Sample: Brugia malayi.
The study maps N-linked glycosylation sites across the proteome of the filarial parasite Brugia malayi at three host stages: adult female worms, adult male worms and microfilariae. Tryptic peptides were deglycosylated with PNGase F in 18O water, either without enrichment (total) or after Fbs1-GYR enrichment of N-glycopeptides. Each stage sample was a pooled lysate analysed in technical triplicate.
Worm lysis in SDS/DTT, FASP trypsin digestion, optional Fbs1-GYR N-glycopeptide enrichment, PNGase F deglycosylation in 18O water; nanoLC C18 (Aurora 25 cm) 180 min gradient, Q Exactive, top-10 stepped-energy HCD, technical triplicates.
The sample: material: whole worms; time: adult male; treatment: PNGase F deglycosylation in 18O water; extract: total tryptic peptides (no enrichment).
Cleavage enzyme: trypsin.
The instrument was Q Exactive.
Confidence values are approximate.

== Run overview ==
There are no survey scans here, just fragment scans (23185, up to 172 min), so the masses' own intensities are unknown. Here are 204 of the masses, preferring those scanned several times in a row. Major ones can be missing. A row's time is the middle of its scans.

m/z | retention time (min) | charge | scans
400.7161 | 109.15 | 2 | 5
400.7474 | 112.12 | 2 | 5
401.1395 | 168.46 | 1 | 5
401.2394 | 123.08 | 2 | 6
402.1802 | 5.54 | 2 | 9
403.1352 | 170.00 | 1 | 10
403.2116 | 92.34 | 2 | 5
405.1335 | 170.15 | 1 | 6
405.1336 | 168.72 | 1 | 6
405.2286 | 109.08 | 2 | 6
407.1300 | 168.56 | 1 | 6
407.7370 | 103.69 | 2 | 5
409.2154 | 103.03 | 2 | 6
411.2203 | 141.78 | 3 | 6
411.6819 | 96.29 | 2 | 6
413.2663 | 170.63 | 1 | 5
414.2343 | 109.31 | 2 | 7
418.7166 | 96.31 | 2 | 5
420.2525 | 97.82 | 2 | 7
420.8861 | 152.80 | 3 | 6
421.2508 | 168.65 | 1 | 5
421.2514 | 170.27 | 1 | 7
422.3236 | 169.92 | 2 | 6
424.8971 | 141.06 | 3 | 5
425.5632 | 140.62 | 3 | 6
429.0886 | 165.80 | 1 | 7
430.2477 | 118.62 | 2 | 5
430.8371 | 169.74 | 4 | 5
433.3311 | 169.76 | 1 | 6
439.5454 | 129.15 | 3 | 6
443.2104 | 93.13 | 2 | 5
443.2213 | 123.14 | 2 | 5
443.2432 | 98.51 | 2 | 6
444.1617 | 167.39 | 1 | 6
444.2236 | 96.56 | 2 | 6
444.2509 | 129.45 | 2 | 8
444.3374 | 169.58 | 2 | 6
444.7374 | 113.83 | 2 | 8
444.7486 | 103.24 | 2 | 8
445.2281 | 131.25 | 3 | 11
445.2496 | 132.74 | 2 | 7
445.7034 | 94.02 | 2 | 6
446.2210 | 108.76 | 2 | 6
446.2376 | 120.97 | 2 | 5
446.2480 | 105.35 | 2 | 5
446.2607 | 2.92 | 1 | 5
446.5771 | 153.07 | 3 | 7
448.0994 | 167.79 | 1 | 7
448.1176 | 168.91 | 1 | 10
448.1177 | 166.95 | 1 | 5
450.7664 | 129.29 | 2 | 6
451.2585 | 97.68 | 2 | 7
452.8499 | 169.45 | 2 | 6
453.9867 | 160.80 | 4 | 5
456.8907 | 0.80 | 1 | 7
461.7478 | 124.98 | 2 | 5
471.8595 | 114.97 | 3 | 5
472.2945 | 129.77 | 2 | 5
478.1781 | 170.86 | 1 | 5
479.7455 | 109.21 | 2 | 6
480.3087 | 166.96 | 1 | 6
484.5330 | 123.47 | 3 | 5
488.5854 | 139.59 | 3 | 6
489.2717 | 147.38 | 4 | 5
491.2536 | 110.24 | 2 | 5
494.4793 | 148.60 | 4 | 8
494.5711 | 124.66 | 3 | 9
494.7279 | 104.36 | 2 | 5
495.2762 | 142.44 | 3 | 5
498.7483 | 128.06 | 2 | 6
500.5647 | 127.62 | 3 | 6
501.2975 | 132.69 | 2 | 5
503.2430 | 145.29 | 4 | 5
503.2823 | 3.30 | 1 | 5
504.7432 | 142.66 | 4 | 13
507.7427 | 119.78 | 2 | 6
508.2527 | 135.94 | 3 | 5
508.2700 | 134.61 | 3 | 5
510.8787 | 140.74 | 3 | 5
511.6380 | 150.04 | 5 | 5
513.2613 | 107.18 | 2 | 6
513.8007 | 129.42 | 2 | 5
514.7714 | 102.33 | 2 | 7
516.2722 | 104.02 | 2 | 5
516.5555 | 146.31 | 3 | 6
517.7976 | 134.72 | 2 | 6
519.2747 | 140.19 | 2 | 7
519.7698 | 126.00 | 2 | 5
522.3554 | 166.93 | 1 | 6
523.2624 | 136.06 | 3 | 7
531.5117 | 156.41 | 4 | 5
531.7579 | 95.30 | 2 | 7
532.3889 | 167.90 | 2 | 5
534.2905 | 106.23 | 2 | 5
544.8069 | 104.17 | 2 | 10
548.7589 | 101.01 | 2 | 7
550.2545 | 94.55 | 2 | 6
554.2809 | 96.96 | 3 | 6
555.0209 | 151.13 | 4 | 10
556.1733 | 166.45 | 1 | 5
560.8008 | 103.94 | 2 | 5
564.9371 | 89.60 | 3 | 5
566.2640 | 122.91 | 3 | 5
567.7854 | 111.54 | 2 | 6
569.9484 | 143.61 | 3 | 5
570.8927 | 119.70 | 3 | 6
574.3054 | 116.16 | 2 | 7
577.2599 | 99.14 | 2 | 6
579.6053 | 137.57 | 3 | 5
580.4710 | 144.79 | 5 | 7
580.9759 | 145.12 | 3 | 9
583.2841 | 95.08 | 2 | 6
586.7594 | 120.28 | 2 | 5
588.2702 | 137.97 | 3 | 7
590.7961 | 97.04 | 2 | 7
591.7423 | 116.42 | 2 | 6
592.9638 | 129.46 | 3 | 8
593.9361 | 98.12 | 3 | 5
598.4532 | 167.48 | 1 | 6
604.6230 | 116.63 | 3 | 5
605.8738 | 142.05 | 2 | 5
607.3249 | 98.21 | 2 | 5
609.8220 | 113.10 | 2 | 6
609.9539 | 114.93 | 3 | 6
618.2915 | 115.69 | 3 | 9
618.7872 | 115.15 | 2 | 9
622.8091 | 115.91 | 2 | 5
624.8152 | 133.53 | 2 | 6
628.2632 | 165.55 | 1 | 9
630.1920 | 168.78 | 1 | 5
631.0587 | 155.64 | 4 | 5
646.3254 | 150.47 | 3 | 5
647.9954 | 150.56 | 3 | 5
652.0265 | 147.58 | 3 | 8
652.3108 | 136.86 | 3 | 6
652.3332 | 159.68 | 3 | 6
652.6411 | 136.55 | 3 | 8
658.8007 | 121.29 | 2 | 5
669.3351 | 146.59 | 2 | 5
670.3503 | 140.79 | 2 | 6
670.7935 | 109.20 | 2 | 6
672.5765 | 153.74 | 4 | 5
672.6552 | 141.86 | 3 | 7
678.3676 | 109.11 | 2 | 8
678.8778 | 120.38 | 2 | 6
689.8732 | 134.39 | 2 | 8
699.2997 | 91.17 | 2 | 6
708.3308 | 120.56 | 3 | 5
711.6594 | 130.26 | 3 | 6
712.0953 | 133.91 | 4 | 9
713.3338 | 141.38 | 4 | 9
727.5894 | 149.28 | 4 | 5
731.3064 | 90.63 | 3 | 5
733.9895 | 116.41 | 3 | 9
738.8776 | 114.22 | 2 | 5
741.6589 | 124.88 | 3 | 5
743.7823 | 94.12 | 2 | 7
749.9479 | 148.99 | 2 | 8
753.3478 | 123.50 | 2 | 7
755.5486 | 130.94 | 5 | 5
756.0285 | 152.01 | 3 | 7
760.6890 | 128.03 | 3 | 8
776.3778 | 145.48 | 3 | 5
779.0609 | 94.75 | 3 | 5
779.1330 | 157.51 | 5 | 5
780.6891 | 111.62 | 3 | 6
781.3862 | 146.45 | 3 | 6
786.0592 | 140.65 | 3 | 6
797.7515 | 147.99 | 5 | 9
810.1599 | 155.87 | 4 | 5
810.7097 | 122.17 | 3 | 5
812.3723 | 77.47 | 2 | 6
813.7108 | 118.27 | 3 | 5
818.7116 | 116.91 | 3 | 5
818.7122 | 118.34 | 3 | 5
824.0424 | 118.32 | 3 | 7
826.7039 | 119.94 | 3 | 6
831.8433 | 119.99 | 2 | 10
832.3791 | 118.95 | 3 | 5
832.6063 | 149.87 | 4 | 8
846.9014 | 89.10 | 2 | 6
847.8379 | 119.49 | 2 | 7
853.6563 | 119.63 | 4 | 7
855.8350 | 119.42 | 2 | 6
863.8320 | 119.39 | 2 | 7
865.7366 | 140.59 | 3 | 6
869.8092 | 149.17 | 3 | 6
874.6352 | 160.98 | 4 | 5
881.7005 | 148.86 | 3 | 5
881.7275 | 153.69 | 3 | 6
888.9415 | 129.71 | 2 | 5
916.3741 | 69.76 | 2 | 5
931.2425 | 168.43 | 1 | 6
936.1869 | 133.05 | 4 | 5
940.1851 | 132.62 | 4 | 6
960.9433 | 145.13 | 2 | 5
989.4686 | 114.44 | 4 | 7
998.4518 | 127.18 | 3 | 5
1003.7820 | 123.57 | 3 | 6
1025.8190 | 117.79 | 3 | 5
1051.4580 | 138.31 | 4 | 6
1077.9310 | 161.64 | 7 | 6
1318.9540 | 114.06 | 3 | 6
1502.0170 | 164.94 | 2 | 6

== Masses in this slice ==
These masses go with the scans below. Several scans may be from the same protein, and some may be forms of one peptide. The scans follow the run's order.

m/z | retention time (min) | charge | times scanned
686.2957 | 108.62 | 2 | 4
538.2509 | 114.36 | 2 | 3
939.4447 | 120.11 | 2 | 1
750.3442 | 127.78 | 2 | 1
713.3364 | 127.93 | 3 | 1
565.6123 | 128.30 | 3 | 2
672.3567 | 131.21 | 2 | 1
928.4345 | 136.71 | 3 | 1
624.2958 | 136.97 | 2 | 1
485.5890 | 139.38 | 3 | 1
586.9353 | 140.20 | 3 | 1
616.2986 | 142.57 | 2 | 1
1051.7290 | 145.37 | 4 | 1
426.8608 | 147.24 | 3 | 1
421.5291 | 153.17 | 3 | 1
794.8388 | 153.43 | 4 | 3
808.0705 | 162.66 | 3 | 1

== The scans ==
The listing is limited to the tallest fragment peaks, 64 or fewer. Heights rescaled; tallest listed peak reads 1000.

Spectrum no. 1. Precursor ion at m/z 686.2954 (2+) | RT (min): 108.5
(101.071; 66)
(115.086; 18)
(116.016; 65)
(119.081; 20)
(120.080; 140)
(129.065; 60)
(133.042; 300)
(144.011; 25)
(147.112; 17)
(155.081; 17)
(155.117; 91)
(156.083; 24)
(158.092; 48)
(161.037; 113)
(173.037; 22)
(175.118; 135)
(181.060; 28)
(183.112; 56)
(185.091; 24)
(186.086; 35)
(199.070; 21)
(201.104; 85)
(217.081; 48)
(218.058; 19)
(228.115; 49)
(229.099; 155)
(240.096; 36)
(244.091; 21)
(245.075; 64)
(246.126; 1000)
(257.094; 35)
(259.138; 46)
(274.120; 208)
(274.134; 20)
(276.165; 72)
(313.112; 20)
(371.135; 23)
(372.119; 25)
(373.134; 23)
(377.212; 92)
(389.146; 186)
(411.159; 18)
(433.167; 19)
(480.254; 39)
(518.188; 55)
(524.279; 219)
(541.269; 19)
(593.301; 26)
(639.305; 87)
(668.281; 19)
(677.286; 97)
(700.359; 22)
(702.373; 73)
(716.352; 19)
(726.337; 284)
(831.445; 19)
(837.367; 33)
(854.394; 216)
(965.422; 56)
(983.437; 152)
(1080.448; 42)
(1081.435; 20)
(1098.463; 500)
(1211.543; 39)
Likeliest peptide: C[Carbamidomethyl]LDEQSDFTTR
Estimated confidence: firm
Source protein: Bm3610 (Bm3610, A0A4E9F0A3)
Fragment annotation:
* 101.071 = Q immonium
* 120.080 = F immonium
* 133.042 = a1
* 158.092 = y1-NH3
* 175.118 = y1
* 217.081 = internal-DE-CO
* 245.075 = internal-DE
* 246.126 = a2
* 259.138 = y2-NH3
* 274.120 = b2
* 276.165 = y2
* 371.135 = b3-H2O
* 373.134 = internal-DEQ
* 377.212 = y3
* 389.146 = b3
* 518.188 = b4
* 524.279 = y4
* 639.305 = y5
* 677.286 = p-H2O(2+)
* 726.337 = y6
* 837.367 = y7-NH3
* 854.394 = y7
* 965.422 = y8-H2O
* 983.437 = y8
* 1080.448 = y9-H2O
* 1081.435 = y9-NH3
* 1098.463 = y9
* 1211.543 = y10

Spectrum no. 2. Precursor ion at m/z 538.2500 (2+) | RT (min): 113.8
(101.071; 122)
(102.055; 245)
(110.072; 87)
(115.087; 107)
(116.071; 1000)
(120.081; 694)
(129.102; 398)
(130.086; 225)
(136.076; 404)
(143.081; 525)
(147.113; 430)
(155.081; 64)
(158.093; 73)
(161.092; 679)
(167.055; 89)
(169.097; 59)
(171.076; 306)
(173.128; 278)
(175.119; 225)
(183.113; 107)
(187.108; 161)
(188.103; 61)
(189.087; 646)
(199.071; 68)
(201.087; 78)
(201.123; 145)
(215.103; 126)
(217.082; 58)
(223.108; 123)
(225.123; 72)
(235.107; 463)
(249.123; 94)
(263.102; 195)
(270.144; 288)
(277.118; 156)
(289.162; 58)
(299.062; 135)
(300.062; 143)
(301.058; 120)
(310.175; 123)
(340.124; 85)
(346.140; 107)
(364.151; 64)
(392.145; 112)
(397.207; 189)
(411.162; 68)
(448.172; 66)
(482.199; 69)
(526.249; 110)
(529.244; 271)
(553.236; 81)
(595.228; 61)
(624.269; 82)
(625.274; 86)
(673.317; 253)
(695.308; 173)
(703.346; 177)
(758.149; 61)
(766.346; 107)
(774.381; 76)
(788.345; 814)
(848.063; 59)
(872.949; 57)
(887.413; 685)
Likeliest peptide: STVDFESYK
Estimated confidence: firm
Source protein: Bm3610 (Bm3610, A0A4E9F0A3)
Fragment annotation:
* 102.055 = E immonium
* 120.081 = F immonium
* 129.102 = y1-H2O
* 130.086 = y1-NH3
* 136.076 = Y immonium
* 147.113 = y1
* 161.092 = a2
* 171.076 = b2-H2O
* 173.128 = internal-TV-CO
* 183.113 = internal-TV-H2O
* 187.108 = internal-VD-CO
* 189.087 = b2
* 199.071 = internal-ES-H2O
* 201.123 = internal-TV
* 215.103 = internal-VD
* 217.082 = internal-ES
* 235.107 = internal-DF-CO
* 249.123 = internal-FE-CO
* 263.102 = internal-DF
* 270.144 = b3-H2O
* 277.118 = internal-FE
* 310.175 = y2
* 346.140 = internal-FES-H2O
* 364.151 = internal-FES
* 392.145 = internal-DFE
* 397.207 = y3
* 526.249 = y4
* 529.244 = p-H2O(2+)
* 673.317 = y5
* 788.345 = y6
* 887.413 = y7

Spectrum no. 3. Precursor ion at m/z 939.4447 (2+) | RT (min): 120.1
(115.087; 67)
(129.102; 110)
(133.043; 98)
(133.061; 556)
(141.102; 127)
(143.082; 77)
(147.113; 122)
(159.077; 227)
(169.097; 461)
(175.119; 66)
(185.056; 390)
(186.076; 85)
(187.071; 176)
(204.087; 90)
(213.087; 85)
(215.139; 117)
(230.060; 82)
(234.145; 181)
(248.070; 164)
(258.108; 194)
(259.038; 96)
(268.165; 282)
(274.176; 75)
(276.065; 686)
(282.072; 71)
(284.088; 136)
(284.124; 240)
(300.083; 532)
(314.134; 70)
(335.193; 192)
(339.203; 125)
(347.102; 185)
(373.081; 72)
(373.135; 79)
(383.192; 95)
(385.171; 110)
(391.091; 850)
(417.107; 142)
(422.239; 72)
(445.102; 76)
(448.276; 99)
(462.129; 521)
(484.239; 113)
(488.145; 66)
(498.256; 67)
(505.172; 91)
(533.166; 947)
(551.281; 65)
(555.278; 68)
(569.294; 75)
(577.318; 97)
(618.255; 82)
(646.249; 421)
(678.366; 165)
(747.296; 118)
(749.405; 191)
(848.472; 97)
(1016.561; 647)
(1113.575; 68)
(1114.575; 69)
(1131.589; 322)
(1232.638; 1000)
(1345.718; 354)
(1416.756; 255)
Likeliest peptide: DC[Carbamidomethyl]DAAITDPAVATELTSK
Estimated confidence: firm
Source protein: Bm3610 (Bm3610, A0A4E9F0A3)
Fragment annotation:
* 115.087 = internal-AA-CO
* 129.102 = y1-H2O
* 133.043 = C(cam) immonium
* 141.102 = internal-PA-CO
* 143.082 = internal-AA
* 147.113 = y1
* 159.077 = internal-DA-CO
* 169.097 = internal-PA
* 187.071 = internal-DA
* 213.087 = internal-DP
* 215.139 = internal-IT
* 234.145 = y2
* 248.070 = a2
* 258.108 = internal-DAA
* 268.165 = internal-PAV
* 276.065 = b2
* 284.124 = internal-DPA
* 314.134 = internal-TDP
* 335.193 = y3
* 339.203 = internal-PAVA
* 347.102 = internal-C[Carbamidomethyl]DA
* 373.081 = b3-H2O
* 383.192 = internal-DPAV
* 385.171 = internal-TDPA
* 391.091 = b3
* 448.276 = y4
* 462.129 = b4
* 505.172 = a5
* 533.166 = b5
* 569.294 = internal-PAVATE
* 577.318 = y5
* 618.255 = a6
* 646.249 = b6
* 678.366 = y6
* 747.296 = b7
* 749.405 = y7
* 848.472 = y8
* 1016.561 = y10
* 1113.575 = y11-H2O
* 1114.575 = y11-H2O 13C
* 1131.589 = y11
* 1232.638 = y12
* 1345.718 = y13
* 1416.756 = y14

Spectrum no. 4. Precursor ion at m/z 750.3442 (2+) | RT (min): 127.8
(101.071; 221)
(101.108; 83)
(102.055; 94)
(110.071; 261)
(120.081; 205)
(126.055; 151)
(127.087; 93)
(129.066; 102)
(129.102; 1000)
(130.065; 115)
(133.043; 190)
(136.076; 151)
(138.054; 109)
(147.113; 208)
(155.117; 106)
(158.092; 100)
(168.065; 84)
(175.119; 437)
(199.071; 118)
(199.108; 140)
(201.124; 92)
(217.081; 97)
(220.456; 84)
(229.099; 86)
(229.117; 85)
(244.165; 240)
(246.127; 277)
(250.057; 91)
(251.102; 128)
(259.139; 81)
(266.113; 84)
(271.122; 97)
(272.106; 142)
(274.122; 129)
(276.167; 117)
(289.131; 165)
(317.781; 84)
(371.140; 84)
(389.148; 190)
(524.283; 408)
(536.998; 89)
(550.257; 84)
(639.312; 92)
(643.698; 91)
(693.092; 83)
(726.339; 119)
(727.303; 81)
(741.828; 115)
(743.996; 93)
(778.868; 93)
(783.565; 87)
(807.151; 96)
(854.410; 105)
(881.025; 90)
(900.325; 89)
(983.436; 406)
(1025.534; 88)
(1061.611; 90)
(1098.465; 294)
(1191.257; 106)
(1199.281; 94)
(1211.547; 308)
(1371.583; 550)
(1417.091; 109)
Compared with scan 1, the neutral mass is about 128.10 Da heavier. The peaks in common include that scan's y2, y4, y5, y6, y7, y8, y9 and y10.
Likeliest peptide: KC[Carbamidomethyl]LDEQSDFTTR
Estimated confidence: firm
Source protein: Bm3610 (Bm3610, A0A4E9F0A3)
Fragment annotation:
* 101.071 = Q immonium
* 101.108 = a1
* 102.055 = E immonium
* 120.081 = F immonium
* 133.043 = C(cam) immonium
* 158.092 = y1-NH3
* 175.119 = y1
* 259.139 = y2-NH3
* 271.122 = b2-H2O
* 272.106 = b2-NH3
* 276.167 = y2
* 289.131 = b2
* 389.148 = internal-C[Carbamidomethyl]LD
* 524.283 = y4
* 639.312 = y5
* 726.339 = y6
* 741.828 = p-NH3(2+)
* 854.410 = y7
* 983.436 = y8
* 1098.465 = y9
* 1211.547 = y10
* 1371.583 = y11

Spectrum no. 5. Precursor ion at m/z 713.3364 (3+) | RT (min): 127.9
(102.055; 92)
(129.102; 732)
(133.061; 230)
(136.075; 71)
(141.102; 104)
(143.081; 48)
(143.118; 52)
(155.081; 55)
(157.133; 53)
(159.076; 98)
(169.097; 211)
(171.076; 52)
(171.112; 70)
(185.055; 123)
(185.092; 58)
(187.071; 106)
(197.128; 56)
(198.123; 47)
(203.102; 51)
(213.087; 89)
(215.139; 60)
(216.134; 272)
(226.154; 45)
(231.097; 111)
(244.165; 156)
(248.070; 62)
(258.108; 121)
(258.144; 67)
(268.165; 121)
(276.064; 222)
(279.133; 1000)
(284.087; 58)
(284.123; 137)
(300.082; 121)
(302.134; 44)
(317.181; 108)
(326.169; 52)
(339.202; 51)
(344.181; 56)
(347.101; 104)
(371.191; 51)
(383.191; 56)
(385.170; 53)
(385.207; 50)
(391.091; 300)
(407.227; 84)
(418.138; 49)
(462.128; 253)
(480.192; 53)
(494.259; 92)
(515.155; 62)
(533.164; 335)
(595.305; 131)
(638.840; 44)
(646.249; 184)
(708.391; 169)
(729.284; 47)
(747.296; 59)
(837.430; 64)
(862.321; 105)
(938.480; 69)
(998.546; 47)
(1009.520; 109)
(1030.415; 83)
Relative to scan 3, the neutral mass is about 260.11 Da heavier. Shared peaks include scan 3's b2, b3, b4, b5, b6 and b7. Shifted by that mass: scan 3's y1 to 407.227 (y3 here), y2 to 494.259 (y4 here), y3 to 595.305 (y5 here), y4 to 708.391 (y6 here), y5 to 837.430 (y7 here).
Likeliest peptide: DC[Carbamidomethyl]DAAITDPAVATELTSKPY
Estimated confidence: firm
Source protein: Bm3610 (Bm3610, A0A4E9F0A3)
Fragment annotation:
* 102.055 = E immonium
* 136.075 = Y immonium
* 141.102 = internal-PA-CO
* 143.081 = internal-AA
* 143.118 = internal-AV-CO
* 159.076 = internal-DA-CO
* 169.097 = internal-PA
* 171.112 = internal-AV
* 185.092 = internal-DP-CO
* 187.071 = internal-DA
* 197.128 = internal-IT-H2O
* 198.123 = internal-SK-H2O
* 203.102 = internal-TE-CO
* 213.087 = internal-DP
* 215.139 = internal-IT
* 216.134 = internal-SK
* 226.154 = internal-KP
* 231.097 = internal-TE
* 248.070 = a2
* 258.108 = internal-DAA
* 268.165 = internal-PAV
* 276.064 = b2
* 279.133 = y2
* 284.123 = internal-DPA
* 302.134 = internal-ATE
* 317.181 = internal-TSK
* 326.169 = internal-TEL-H2O
* 339.202 = internal-PAVA
* 344.181 = internal-TEL
* 347.101 = internal-C[Carbamidomethyl]DA
* 371.191 = internal-DAAI
* 383.191 = internal-DPAV
* 385.170 = internal-TDPA
* 391.091 = b3
* 407.227 = y3
* 418.138 = internal-C[Carbamidomethyl]DAA
* 462.128 = b4
* 494.259 = y4
* 515.155 = b5-H2O
* 533.164 = b5
* 595.305 = y5
* 638.840 = y12(2+)
* 646.249 = b6
* 708.391 = y6
* 729.284 = b7-H2O
* 747.296 = b7
* 837.430 = y7
* 862.321 = b8
* 938.480 = y8
* 1009.520 = y9
* 1030.415 = b10

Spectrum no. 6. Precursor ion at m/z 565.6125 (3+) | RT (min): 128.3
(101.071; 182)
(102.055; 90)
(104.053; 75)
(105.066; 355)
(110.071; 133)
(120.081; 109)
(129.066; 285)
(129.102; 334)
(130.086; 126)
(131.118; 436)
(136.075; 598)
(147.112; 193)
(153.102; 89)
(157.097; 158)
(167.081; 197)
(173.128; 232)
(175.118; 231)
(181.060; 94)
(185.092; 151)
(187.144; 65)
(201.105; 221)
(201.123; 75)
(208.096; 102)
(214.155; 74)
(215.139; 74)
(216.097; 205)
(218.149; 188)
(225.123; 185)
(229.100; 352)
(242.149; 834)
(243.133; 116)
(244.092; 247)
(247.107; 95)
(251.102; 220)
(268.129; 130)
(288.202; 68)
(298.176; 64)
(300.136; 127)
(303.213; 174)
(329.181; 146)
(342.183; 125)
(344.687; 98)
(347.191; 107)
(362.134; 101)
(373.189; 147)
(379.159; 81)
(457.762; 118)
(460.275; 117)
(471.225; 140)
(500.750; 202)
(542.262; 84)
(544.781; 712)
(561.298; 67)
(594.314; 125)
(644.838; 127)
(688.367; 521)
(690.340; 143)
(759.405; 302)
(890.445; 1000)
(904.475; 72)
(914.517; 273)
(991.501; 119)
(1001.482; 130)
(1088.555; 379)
Likeliest peptide: AGDYTVPSTIEEEKR
Estimated confidence: firm
Source protein: hydroxyacylglutathione hydrolase (Bm6299, A0A0H5SB73)
Fragment annotation:
* 101.071 = a2
* 102.055 = E immonium
* 129.066 = b2
* 136.075 = Y immonium
* 175.118 = y1
* 216.097 = a3
* 244.092 = b3
* 298.176 = internal-TVP
* 303.213 = y2
* 544.781 = y9(2+)
* 561.298 = y4
* 594.314 = y10(2+)
* 644.838 = y11(2+)
* 690.340 = y5
* 904.475 = y7
* 991.501 = y8
* 1088.555 = y9
Likely interfering peptide: IQMAPMIEAK, charge 2, m/z 566.30; its peaks: y1 147.112, y2 218.149, b2 242.149, y3 347.191, b3 373.189, y4 460.275, y6 688.367, y7 759.405, y8 890.445

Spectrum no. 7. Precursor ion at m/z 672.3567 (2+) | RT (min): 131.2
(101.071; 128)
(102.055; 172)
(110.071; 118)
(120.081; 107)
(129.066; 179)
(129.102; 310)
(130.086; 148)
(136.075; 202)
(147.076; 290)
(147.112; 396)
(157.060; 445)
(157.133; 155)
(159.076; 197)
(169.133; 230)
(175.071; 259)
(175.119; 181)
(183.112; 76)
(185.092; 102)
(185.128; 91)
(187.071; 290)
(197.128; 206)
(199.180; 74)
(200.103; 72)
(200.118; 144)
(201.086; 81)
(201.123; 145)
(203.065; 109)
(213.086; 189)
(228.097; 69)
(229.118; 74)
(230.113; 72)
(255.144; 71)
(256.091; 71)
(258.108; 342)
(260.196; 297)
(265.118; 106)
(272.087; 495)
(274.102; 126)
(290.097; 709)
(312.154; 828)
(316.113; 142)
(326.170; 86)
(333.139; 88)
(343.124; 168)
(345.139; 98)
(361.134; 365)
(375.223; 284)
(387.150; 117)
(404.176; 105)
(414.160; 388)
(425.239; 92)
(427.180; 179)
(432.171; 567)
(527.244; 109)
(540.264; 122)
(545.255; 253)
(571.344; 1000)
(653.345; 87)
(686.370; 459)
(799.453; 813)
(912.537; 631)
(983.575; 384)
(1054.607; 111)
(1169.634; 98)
Likeliest peptide: SSDAAIIDPVDLK
Estimated confidence: firm
Source protein: hydroxyacylglutathione hydrolase (Bm6299, A0A0H5SB73)
Fragment annotation:
* 129.102 = y1-H2O
* 130.086 = y1-NH3
* 147.076 = a2
* 147.112 = y1
* 157.060 = b2-H2O
* 157.133 = internal-AI-CO
* 159.076 = internal-DA-CO
* 169.133 = internal-PV-CO
* 175.071 = b2
* 185.092 = internal-DP-CO
* 185.128 = internal-AI
* 187.071 = internal-DA
* 197.128 = internal-PV
* 201.123 = internal-ID-CO
* 203.065 = internal-SD
* 213.086 = internal-DP
* 229.118 = internal-ID
* 256.091 = internal-SDA-H2O
* 258.108 = internal-DAA
* 260.196 = y2
* 272.087 = b3-H2O
* 274.102 = internal-SDA
* 290.097 = b3
* 312.154 = internal-DPV
* 326.170 = internal-IDP
* 333.139 = a4
* 343.124 = b4-H2O
* 345.139 = internal-SDAA
* 361.134 = b4
* 375.223 = y3
* 404.176 = a5
* 414.160 = b5-H2O
* 425.239 = internal-IDPV
* 427.180 = internal-DPVD
* 432.171 = b5
* 527.244 = b6-H2O
* 545.255 = b6
* 571.344 = y5
* 686.370 = y6
* 799.453 = y7
* 912.537 = y8
* 983.575 = y9
* 1054.607 = y10
* 1169.634 = y11

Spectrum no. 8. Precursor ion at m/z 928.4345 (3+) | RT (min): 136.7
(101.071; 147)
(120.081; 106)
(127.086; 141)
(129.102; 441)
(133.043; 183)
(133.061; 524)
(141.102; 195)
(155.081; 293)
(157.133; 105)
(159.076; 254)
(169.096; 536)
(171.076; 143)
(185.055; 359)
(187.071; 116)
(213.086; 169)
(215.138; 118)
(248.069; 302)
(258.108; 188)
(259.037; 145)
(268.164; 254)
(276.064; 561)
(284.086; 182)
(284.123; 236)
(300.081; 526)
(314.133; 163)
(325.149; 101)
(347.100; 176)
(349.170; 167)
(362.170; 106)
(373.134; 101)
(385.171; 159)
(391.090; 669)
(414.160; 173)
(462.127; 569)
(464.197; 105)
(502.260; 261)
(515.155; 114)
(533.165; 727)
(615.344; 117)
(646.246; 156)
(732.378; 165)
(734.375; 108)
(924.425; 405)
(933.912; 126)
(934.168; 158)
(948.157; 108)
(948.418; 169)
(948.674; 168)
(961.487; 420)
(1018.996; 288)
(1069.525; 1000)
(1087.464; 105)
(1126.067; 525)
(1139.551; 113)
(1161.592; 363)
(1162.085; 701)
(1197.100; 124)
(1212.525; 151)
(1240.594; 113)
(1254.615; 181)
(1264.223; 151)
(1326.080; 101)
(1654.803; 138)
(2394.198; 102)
Against scan 5, the neutral mass is about 645.29 Da heavier. Shared peaks include that scan's b2, b3, b4, b5 and b6. Moved by the same mass, divided by the ion's charge: scan 5's y2 to 924.425 (y8 here), y4 to 1139.551 (y10 here), y5 to 1240.594 (y11 here), y9 to 1654.803 (y15 here), y12(2+) to 961.487 (y18(2+) here).
Likeliest peptide: DC[Carbamidomethyl]DAAITDPAVATELTSKPYTVDSDK
Estimated confidence: firm
Source protein: Bm3610 (Bm3610, A0A4E9F0A3)
Fragment annotation:
* 129.102 = y1-H2O
* 133.043 = C(cam) immonium
* 141.102 = internal-PA-CO
* 159.076 = internal-DA-CO
* 169.096 = internal-PA
* 187.071 = internal-DA
* 213.086 = internal-DP
* 215.138 = internal-IT
* 248.069 = a2
* 258.108 = internal-DAA
* 268.164 = internal-PAV
* 276.064 = b2
* 284.123 = internal-DPA
* 314.133 = internal-TDP
* 347.100 = internal-C[Carbamidomethyl]DA
* 349.170 = y3
* 362.170 = internal-PYT
* 385.171 = internal-TDPA
* 391.090 = b3
* 462.127 = b4
* 464.197 = y4
* 515.155 = b5-H2O
* 533.165 = b5
* 646.246 = b6
* 924.425 = y8
* 961.487 = y18(2+)
* 1018.996 = y19(2+)
* 1069.525 = y20(2+)
* 1126.067 = y21(2+)
* 1139.551 = y10
* 1161.592 = y22(2+)
* 1162.085 = y22(2+) 13C
* 1197.100 = y23(2+)
* 1240.594 = y11
* 1254.615 = y24(2+)
* 1654.803 = y15

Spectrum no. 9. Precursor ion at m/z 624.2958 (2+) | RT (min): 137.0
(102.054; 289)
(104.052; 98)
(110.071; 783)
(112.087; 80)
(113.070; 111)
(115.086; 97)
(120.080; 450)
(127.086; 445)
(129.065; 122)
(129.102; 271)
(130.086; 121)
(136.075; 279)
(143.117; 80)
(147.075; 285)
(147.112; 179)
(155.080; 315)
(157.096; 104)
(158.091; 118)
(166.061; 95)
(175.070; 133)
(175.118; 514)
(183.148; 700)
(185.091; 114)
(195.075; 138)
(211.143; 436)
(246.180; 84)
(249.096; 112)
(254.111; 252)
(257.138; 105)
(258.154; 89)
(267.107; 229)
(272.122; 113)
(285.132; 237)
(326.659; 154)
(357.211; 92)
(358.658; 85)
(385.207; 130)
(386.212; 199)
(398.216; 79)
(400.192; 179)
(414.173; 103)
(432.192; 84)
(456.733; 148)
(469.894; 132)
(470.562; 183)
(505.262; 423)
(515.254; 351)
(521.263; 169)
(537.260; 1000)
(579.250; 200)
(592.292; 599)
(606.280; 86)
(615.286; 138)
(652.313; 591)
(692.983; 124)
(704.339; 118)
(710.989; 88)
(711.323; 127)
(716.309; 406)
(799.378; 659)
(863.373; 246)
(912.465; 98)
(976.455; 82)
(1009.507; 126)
Likeliest peptide: SSPLFHEQM[Oxidation]R
Estimated confidence: firm
Source protein: Bm3610 (Bm3610, A0A4E9F0A3)
Fragment annotation:
* 102.054 = E immonium
* 104.052 = M immonium
* 110.071 = H immonium
* 112.087 = R-NH3 immonium
* 120.080 = F immonium
* 147.075 = a2
* 158.091 = y1-NH3
* 175.070 = b2
* 175.118 = y1
* 254.111 = b3-H2O
* 258.154 = y2-CH4SO
* 272.122 = b3
* 326.659 = y5-CH4SO(2+)
* 357.211 = a4
* 358.658 = y5(2+)
* 385.207 = b4
* 386.212 = y3-CH4SO
* 398.216 = internal-LFH
* 400.192 = y6-CH4SO(2+)
* 414.173 = internal-FHE
* 432.192 = y6(2+)
* 505.262 = y8-CH4SO(2+)
* 515.254 = y4-CH4SO
* 537.260 = y8(2+)
* 579.250 = y4
* 592.292 = p-CH4SO(2+)
* 615.286 = p-H2O(2+)
* 652.313 = y5-CH4SO
* 716.309 = y5
* 799.378 = y6-CH4SO
* 863.373 = y6
* 912.465 = y7-CH4SO
* 976.455 = y7

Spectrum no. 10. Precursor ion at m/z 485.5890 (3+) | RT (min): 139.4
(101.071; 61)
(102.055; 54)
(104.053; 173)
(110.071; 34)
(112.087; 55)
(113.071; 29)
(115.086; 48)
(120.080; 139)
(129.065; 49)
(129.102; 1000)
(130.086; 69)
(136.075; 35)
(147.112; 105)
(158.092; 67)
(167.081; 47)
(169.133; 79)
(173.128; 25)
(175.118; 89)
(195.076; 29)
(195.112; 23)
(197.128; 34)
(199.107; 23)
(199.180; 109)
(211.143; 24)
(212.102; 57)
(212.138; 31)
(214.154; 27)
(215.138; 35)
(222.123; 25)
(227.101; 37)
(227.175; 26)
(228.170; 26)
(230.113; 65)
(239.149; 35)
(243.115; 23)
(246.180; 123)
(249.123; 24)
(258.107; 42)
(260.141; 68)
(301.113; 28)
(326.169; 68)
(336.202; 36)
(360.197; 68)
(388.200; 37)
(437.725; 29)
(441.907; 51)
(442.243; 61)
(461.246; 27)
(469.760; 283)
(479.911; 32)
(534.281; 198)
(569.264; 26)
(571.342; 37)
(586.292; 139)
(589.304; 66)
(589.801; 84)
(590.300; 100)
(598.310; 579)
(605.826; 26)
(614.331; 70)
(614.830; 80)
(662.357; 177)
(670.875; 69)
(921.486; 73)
Likeliest peptide: MKQEPVRPEQGR
Estimated confidence: firm
Source protein: Bm9534 (bma-rho-1.2, A0A0K0JZL9)
Fragment annotation:
* 101.071 = Q immonium
* 102.055 = E immonium
* 104.053 = M immonium
* 112.087 = R-NH3 immonium
* 158.092 = y1-NH3
* 169.133 = internal-PV-CO
* 175.118 = y1
* 197.128 = internal-PV
* 199.107 = internal-EP-CO
* 227.101 = internal-EP
* 230.113 = internal-QE-CO
* 243.115 = b2-NH3
* 258.107 = internal-QE
* 260.141 = b2
* 326.169 = internal-EPV
* 360.197 = y3
* 388.200 = b3
* 441.907 = y11(3+)
* 442.243 = y11(3+) 13C
* 461.246 = y8-NH3(2+)
* 469.760 = y8(2+)
* 479.911 = p-NH3(3+)
* 534.281 = y9(2+)
* 569.264 = y5-NH3
* 586.292 = y5
* 589.304 = y10-H2O(2+)
* 589.801 = y10-NH3(2+)
* 590.300 = y10-NH3(2+) 13C
* 598.310 = y10(2+)
* 662.357 = y11(2+)
* 921.486 = y8-NH3

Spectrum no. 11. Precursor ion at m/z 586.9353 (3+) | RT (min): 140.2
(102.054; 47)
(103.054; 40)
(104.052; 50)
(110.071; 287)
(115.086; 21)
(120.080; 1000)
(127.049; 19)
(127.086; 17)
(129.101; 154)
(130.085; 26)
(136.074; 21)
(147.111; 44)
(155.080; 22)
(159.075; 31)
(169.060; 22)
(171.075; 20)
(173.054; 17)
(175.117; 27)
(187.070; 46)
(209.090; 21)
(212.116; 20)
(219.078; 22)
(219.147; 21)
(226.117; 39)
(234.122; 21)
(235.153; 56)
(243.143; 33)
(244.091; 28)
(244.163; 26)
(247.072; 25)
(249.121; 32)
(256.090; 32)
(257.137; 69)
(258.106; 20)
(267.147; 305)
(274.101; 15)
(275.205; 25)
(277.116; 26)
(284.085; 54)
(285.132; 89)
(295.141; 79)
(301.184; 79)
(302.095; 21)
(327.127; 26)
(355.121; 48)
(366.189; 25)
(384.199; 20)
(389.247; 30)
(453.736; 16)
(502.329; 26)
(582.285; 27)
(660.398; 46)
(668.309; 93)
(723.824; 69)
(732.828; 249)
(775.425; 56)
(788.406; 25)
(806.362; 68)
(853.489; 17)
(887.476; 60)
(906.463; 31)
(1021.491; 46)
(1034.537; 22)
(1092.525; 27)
Likeliest peptide: FFEGDAADMDSALNKK
Estimated confidence: good
Source protein: hydroxyacylglutathione hydrolase (Bm6299, A0A0H5SB73)
Fragment annotation:
* 102.054 = E immonium
* 104.052 = M immonium
* 120.080 = F immonium
* 129.101 = y1-H2O
* 130.085 = y1-NH3
* 147.111 = y1
* 159.075 = internal-SA
* 169.060 = internal-EG-H2O
* 173.054 = internal-GD
* 187.070 = internal-EG
* 219.078 = internal-DM-CO
* 243.143 = internal-NK
* 244.091 = internal-GDA
* 247.072 = internal-DM
* 249.121 = internal-FE-CO
* 256.090 = internal-DSA-H2O
* 258.106 = internal-DAA
* 267.147 = a2
* 274.101 = internal-DSA
* 275.205 = y2
* 277.116 = internal-FE
* 284.085 = internal-EGD-H2O
* 295.141 = b2
* 302.095 = internal-EGD
* 389.247 = y3
* 453.736 = y8(2+)
* 502.329 = y4
* 582.285 = y11(2+)
* 660.398 = y6
* 668.309 = y13(2+)
* 723.824 = y14-H2O(2+)
* 732.828 = y14(2+)
* 775.425 = y7
* 806.362 = y15(2+)
* 906.463 = y8
* 1021.491 = y9
* 1092.525 = y10

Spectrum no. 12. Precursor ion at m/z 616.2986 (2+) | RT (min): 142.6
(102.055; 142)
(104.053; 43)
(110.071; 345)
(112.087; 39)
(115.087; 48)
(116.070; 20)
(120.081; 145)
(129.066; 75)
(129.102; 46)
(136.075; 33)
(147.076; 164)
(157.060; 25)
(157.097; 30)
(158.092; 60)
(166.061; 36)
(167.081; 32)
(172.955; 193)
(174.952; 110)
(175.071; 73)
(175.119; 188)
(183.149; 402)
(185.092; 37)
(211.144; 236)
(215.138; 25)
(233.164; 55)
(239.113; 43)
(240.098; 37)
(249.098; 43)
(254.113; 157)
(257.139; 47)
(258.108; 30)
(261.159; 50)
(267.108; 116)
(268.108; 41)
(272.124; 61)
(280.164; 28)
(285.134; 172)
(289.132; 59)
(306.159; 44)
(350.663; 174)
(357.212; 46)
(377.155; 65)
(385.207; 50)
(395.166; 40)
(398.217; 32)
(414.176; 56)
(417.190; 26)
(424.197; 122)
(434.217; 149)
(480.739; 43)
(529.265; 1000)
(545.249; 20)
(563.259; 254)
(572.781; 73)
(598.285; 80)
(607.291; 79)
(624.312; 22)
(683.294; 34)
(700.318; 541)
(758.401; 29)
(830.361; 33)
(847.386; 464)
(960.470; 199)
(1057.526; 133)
Relative to scan 9, the neutral mass is about 15.99 Da lighter. The peaks in common include that scan's b2, b3, b4 and y1. Shifted by that mass, divided by the ion's charge: that scan's y4 to 563.259, y5 to 700.318, y5(2+) to 350.663, y6 to 847.386, y6(2+) to 424.197.
Likeliest peptide: SSPLFHEQMR
Estimated confidence: firm
Source protein: Bm3610 (Bm3610, A0A4E9F0A3)
Fragment annotation:
* 102.055 = E immonium
* 104.053 = M immonium
* 110.071 = H immonium
* 112.087 = R-NH3 immonium
* 120.081 = F immonium
* 147.076 = a2
* 157.060 = b2-H2O
* 157.097 = internal-SP-CO
* 158.092 = y1-NH3
* 167.081 = internal-SP-H2O
* 175.071 = b2
* 175.119 = y1
* 183.149 = internal-PL-CO
* 185.092 = internal-SP
* 211.144 = internal-PL
* 233.164 = internal-LF-CO
* 239.113 = internal-HE-CO
* 240.098 = internal-EQ-H2O
* 249.098 = internal-HE-H2O
* 254.113 = b3-H2O
* 257.139 = internal-FH-CO
* 258.108 = internal-EQ
* 261.159 = internal-LF
* 267.108 = internal-HE
* 272.124 = b3
* 285.134 = internal-FH
* 289.132 = y2-NH3
* 306.159 = y2
* 350.663 = y5(2+)
* 357.212 = a4
* 377.155 = internal-HEQ-H2O
* 385.207 = b4
* 395.166 = internal-HEQ
* 398.217 = internal-LFH
* 414.176 = internal-FHE
* 417.190 = y3-NH3
* 424.197 = y6(2+)
* 434.217 = y3
* 480.739 = y7(2+)
* 529.265 = y8(2+)
* 545.249 = y4-H2O
* 563.259 = y4
* 572.781 = y9(2+)
* 607.291 = p-H2O(2+)
* 624.312 = internal-PLFHE
* 683.294 = y5-NH3
* 700.318 = y5
* 830.361 = y6-NH3
* 847.386 = y6
* 960.470 = y7
* 1057.526 = y8

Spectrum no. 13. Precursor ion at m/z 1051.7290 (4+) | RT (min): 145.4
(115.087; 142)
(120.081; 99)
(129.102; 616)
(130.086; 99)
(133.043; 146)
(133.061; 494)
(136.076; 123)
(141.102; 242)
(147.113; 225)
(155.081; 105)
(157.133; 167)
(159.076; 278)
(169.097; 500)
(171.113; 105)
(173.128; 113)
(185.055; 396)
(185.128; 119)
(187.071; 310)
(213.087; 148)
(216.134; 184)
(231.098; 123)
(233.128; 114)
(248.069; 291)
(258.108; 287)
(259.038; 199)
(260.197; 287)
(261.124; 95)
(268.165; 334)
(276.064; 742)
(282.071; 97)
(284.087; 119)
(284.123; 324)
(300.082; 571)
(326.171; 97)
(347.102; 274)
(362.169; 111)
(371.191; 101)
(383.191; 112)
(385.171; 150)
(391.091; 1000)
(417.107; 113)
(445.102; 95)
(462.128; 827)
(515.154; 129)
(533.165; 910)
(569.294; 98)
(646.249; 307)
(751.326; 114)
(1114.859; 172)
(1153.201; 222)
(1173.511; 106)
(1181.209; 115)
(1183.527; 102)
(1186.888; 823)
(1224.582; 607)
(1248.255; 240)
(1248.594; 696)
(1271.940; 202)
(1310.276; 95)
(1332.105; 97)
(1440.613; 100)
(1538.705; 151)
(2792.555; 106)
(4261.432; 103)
Likeliest peptide: DC[Carbamidomethyl]DAAITDPAVATELTSKPYTVDSDKADANISN[Deamidated]SC[Carbamidomethyl]EDIK picked at isotope +2
Estimated confidence: speculative
Other candidates: DC[Carbamidomethyl]DAAITDPAVATELTSKPYTVDSDKADAN[Deamidated]ISNSC[Carbamidomethyl]EDIK picked at isotope +2 [speculative]
Source protein: Bm3610 (Bm3610, A0A4E9F0A3), if the peptide is right
Fragment annotation for the leading candidate:
* 129.102 = y1-H2O
* 130.086 = y1-NH3
* 133.043 = C(cam) immonium
* 136.076 = Y immonium
* 147.113 = y1
* 248.069 = a2
* 258.108 = internal-DAA
* 260.197 = y2
* 268.165 = internal-PAV
* 276.064 = b2
* 284.123 = internal-DPA
* 347.102 = internal-C[Carbamidomethyl]DA
* 362.169 = internal-PYT
* 371.191 = internal-DAAI
* 383.191 = internal-DPAV
* 385.171 = internal-TDPA
* 391.091 = b3
* 462.128 = b4
* 515.154 = b5-H2O
* 533.165 = b5
* 569.294 = internal-PAVATE
* 646.249 = b6
* 751.326 = y6

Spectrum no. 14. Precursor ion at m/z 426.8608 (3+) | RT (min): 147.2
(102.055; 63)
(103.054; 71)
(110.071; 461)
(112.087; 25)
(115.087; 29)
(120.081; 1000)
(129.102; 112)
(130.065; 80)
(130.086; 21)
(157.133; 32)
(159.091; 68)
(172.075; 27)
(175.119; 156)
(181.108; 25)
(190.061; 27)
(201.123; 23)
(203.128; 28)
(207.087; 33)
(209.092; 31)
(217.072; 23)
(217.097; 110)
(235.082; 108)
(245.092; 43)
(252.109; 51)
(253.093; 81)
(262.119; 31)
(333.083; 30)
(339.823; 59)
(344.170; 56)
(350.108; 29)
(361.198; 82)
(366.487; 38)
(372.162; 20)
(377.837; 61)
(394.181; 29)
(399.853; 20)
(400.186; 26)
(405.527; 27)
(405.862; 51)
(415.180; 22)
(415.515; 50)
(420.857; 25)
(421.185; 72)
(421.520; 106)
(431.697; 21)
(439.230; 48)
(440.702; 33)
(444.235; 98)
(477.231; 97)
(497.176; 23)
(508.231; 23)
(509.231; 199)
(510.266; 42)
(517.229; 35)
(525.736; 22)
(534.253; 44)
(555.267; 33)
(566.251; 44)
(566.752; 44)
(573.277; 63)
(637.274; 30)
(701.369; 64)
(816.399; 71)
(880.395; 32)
Likeliest peptide: FNHDKEM[Oxidation]WR
Estimated confidence: firm
Source protein: Bm3610 (Bm3610, A0A4E9F0A3)
Fragment annotation:
* 102.055 = E immonium
* 110.071 = H immonium
* 112.087 = R-NH3 immonium
* 120.081 = F immonium
* 159.091 = W immonium
* 175.119 = y1
* 245.092 = b2-NH3
* 252.109 = internal-NH
* 253.093 = internal-HD
* 262.119 = b2
* 339.823 = y7(3+)
* 344.170 = y2-NH3
* 361.198 = y2
* 377.837 = y8(3+)
* 405.527 = p-CH4SO(3+)
* 420.857 = p-H2O(3+)
* 421.185 = p-NH3(3+)
* 421.520 = p-NH3(3+) 13C
* 431.697 = y6-H2O(2+)
* 440.702 = y6(2+)
* 444.235 = y3-CH4SO
* 477.231 = y7-CH4SO(2+)
* 497.176 = b4-NH3
* 508.231 = y3
* 509.231 = y7(2+)
* 534.253 = y8-CH4SO(2+)
* 566.251 = y8(2+)
* 566.752 = y8(2+) 13C
* 573.277 = y4-CH4SO
* 637.274 = y4
* 701.369 = y5-CH4SO
* 816.399 = y6-CH4SO
* 880.395 = y6

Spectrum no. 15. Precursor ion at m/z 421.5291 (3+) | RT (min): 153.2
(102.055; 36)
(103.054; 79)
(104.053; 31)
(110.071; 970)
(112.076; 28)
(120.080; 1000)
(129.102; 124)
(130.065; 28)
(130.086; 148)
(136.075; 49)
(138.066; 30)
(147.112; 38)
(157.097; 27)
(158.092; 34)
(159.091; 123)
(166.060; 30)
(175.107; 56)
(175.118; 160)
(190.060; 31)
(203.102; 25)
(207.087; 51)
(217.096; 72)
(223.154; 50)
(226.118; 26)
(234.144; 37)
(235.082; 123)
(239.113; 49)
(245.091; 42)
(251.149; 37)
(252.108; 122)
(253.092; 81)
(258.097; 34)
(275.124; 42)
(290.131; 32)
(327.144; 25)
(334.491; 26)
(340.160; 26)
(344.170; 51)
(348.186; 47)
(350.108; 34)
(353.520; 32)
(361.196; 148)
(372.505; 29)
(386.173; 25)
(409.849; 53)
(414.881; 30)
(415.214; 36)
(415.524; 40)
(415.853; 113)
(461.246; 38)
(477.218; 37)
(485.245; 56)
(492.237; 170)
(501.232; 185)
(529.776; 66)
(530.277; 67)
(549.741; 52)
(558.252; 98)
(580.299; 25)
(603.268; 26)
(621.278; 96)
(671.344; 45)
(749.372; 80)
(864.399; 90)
Against scan 14, the neutral mass is about 16.00 Da lighter. The peaks in common include scan 14's y1 and y2. Moved by the same mass, divided by the ion's charge: scan 14's y3 to 492.237, y4 to 621.278, y6 to 864.399, y7(2+) to 501.232, y7(3+) to 334.491.
Likeliest peptide: FNHDKEMWR
Estimated confidence: firm
Source protein: Bm3610 (Bm3610, A0A4E9F0A3)
Fragment annotation:
* 102.055 = E immonium
* 104.053 = M immonium
* 110.071 = H immonium
* 120.080 = F immonium
* 158.092 = y1-NH3
* 159.091 = W immonium
* 175.118 = y1
* 245.091 = b2-NH3
* 252.108 = internal-NH
* 253.092 = internal-HD
* 334.491 = y7(3+)
* 344.170 = y2-NH3
* 361.196 = y2
* 372.505 = y8(3+)
* 386.173 = b6(2+)
* 415.524 = p-H2O(3+)
* 415.853 = p-NH3(3+)
* 492.237 = y3
* 501.232 = y7(2+)
* 549.741 = y8-NH3(2+)
* 558.252 = y8(2+)
* 603.268 = y4-H2O
* 621.278 = y4
* 749.372 = y5
* 864.399 = y6
Likely interfering peptide: TTHHISVHNSK, charge 3, m/z 420.89; its peaks: y1 147.112, b2 203.102, y2 234.144, b3 340.160, y3 348.186, b4 477.218, y4 485.245, y6 671.344

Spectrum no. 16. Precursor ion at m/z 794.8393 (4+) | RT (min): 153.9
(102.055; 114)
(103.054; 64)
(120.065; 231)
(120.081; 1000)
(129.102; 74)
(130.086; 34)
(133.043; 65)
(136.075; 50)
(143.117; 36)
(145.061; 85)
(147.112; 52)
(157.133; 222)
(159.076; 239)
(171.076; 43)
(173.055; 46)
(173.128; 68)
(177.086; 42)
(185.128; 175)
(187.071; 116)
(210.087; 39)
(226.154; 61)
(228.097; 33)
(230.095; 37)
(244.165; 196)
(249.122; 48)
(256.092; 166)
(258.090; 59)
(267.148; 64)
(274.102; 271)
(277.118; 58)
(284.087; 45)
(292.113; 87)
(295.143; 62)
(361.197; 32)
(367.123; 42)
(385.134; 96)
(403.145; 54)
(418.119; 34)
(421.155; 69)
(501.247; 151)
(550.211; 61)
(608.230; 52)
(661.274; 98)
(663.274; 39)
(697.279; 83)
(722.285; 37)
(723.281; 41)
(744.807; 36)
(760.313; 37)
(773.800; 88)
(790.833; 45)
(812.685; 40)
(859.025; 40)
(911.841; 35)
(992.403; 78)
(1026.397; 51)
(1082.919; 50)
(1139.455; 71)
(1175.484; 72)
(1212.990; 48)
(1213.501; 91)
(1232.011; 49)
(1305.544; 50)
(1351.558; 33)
Likeliest peptide: no peptide assigned

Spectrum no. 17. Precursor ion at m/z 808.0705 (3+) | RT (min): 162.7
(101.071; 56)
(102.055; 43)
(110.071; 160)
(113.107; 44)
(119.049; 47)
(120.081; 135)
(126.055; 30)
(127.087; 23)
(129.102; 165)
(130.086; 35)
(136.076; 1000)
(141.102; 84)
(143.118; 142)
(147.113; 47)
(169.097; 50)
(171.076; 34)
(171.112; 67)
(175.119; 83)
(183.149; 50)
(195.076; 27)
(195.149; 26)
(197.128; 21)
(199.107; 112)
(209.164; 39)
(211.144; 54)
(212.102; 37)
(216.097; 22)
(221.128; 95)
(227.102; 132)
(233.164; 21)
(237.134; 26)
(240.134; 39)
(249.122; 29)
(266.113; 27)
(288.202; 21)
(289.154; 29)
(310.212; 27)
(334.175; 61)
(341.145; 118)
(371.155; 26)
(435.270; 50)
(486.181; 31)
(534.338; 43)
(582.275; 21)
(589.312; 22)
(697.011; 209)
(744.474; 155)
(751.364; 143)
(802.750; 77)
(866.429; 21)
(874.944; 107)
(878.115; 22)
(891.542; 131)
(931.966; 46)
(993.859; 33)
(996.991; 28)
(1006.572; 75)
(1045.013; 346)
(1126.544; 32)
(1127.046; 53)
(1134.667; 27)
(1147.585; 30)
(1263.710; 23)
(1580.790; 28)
Likeliest peptide: GLYPENPASDDEKDFPIVFIR
Estimated confidence: firm
Source protein: Bm3610 (Bm3610, A0A4E9F0A3)
Fragment annotation:
* 102.055 = E immonium
* 120.081 = F immonium
* 136.076 = Y immonium
* 141.102 = internal-PA-CO
* 143.118 = a2
* 169.097 = internal-PA
* 171.112 = b2
* 175.119 = y1
* 183.149 = internal-PI-CO
* 199.107 = internal-PE-CO
* 211.144 = internal-PI
* 212.102 = internal-NP
* 227.102 = internal-PE
* 288.202 = y2
* 310.212 = internal-PIV
* 334.175 = b3
* 341.145 = internal-PEN
* 371.155 = internal-PASD
* 435.270 = y3
* 486.181 = internal-PASDD
* 534.338 = y4
* 697.011 = y18(3+)
* 744.474 = y6
* 751.364 = y19(3+)
* 866.429 = y15-NH3(2+)
* 874.944 = y15(2+)
* 891.542 = y7
* 931.966 = y16(2+)
* 1006.572 = y8
* 1045.013 = y18(2+)
* 1126.544 = y19(2+)
* 1127.046 = y19(2+) 13C
* 1134.667 = y9
* 1263.710 = y10
* 1580.790 = y13

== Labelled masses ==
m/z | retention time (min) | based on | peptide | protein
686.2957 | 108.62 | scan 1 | C[Carbamidomethyl]LDEQSDFTTR | Bm3610 (A0A4E9F0A3)
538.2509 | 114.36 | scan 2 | STVDFESYK | Bm3610 (A0A4E9F0A3)
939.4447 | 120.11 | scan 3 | DC[Carbamidomethyl]DAAITDPAVATELTSK | Bm3610 (A0A4E9F0A3)
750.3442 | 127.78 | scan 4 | KC[Carbamidomethyl]LDEQSDFTTR | Bm3610 (A0A4E9F0A3)
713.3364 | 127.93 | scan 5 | DC[Carbamidomethyl]DAAITDPAVATELTSKPY | Bm3610 (A0A4E9F0A3)
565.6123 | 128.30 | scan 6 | AGDYTVPSTIEEEKR | hydroxyacylglutathione hydrolase (A0A0H5SB73)
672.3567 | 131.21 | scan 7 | SSDAAIIDPVDLK | hydroxyacylglutathione hydrolase (A0A0H5SB73)
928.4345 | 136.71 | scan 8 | DC[Carbamidomethyl]DAAITDPAVATELTSKPYTVDSDK | Bm3610 (A0A4E9F0A3)
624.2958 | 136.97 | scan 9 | SSPLFHEQM[Oxidation]R | Bm3610 (A0A4E9F0A3)
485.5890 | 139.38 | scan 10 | MKQEPVRPEQGR | bma-rho-1.2
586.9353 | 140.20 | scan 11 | FFEGDAADMDSALNKK | hydroxyacylglutathione hydrolase (A0A0H5SB73)
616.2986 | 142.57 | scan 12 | SSPLFHEQMR | Bm3610 (A0A4E9F0A3)
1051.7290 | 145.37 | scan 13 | DC[Carbamidomethyl]DAAITDPAVATELTSKPYTVDSDKADANISN[Deamidated]SC[Carbamidomethyl]EDIK picked at isotope +2 (only a guess) | Bm3610 (A0A4E9F0A3), if the peptide is right
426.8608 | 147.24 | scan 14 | FNHDKEM[Oxidation]WR | Bm3610 (A0A4E9F0A3)
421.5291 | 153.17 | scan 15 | FNHDKEMWR | Bm3610 (A0A4E9F0A3)
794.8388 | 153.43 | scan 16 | not assigned | -
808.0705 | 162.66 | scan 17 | GLYPENPASDDEKDFPIVFIR | Bm3610 (A0A4E9F0A3)

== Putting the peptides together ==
- Scans 1, 2, 3, 4, 5, 8, 9, 12, 14, 15 and 17: 9 peptides of Bm3610 (Bm3610, A0A4E9F0A3). These scans cover residues 102-127, 143-163, 194-203, 375-386, 452-460 and 467-475 of its 483 residues. Scan 13 may belong here too.
- Scans 6, 7 and 11: 3 peptides of hydroxyacylglutathione hydrolase (Bm6299, A0A0H5SB73). These scans cover residues 43-55, 163-178 and 225-239 of its 277 residues.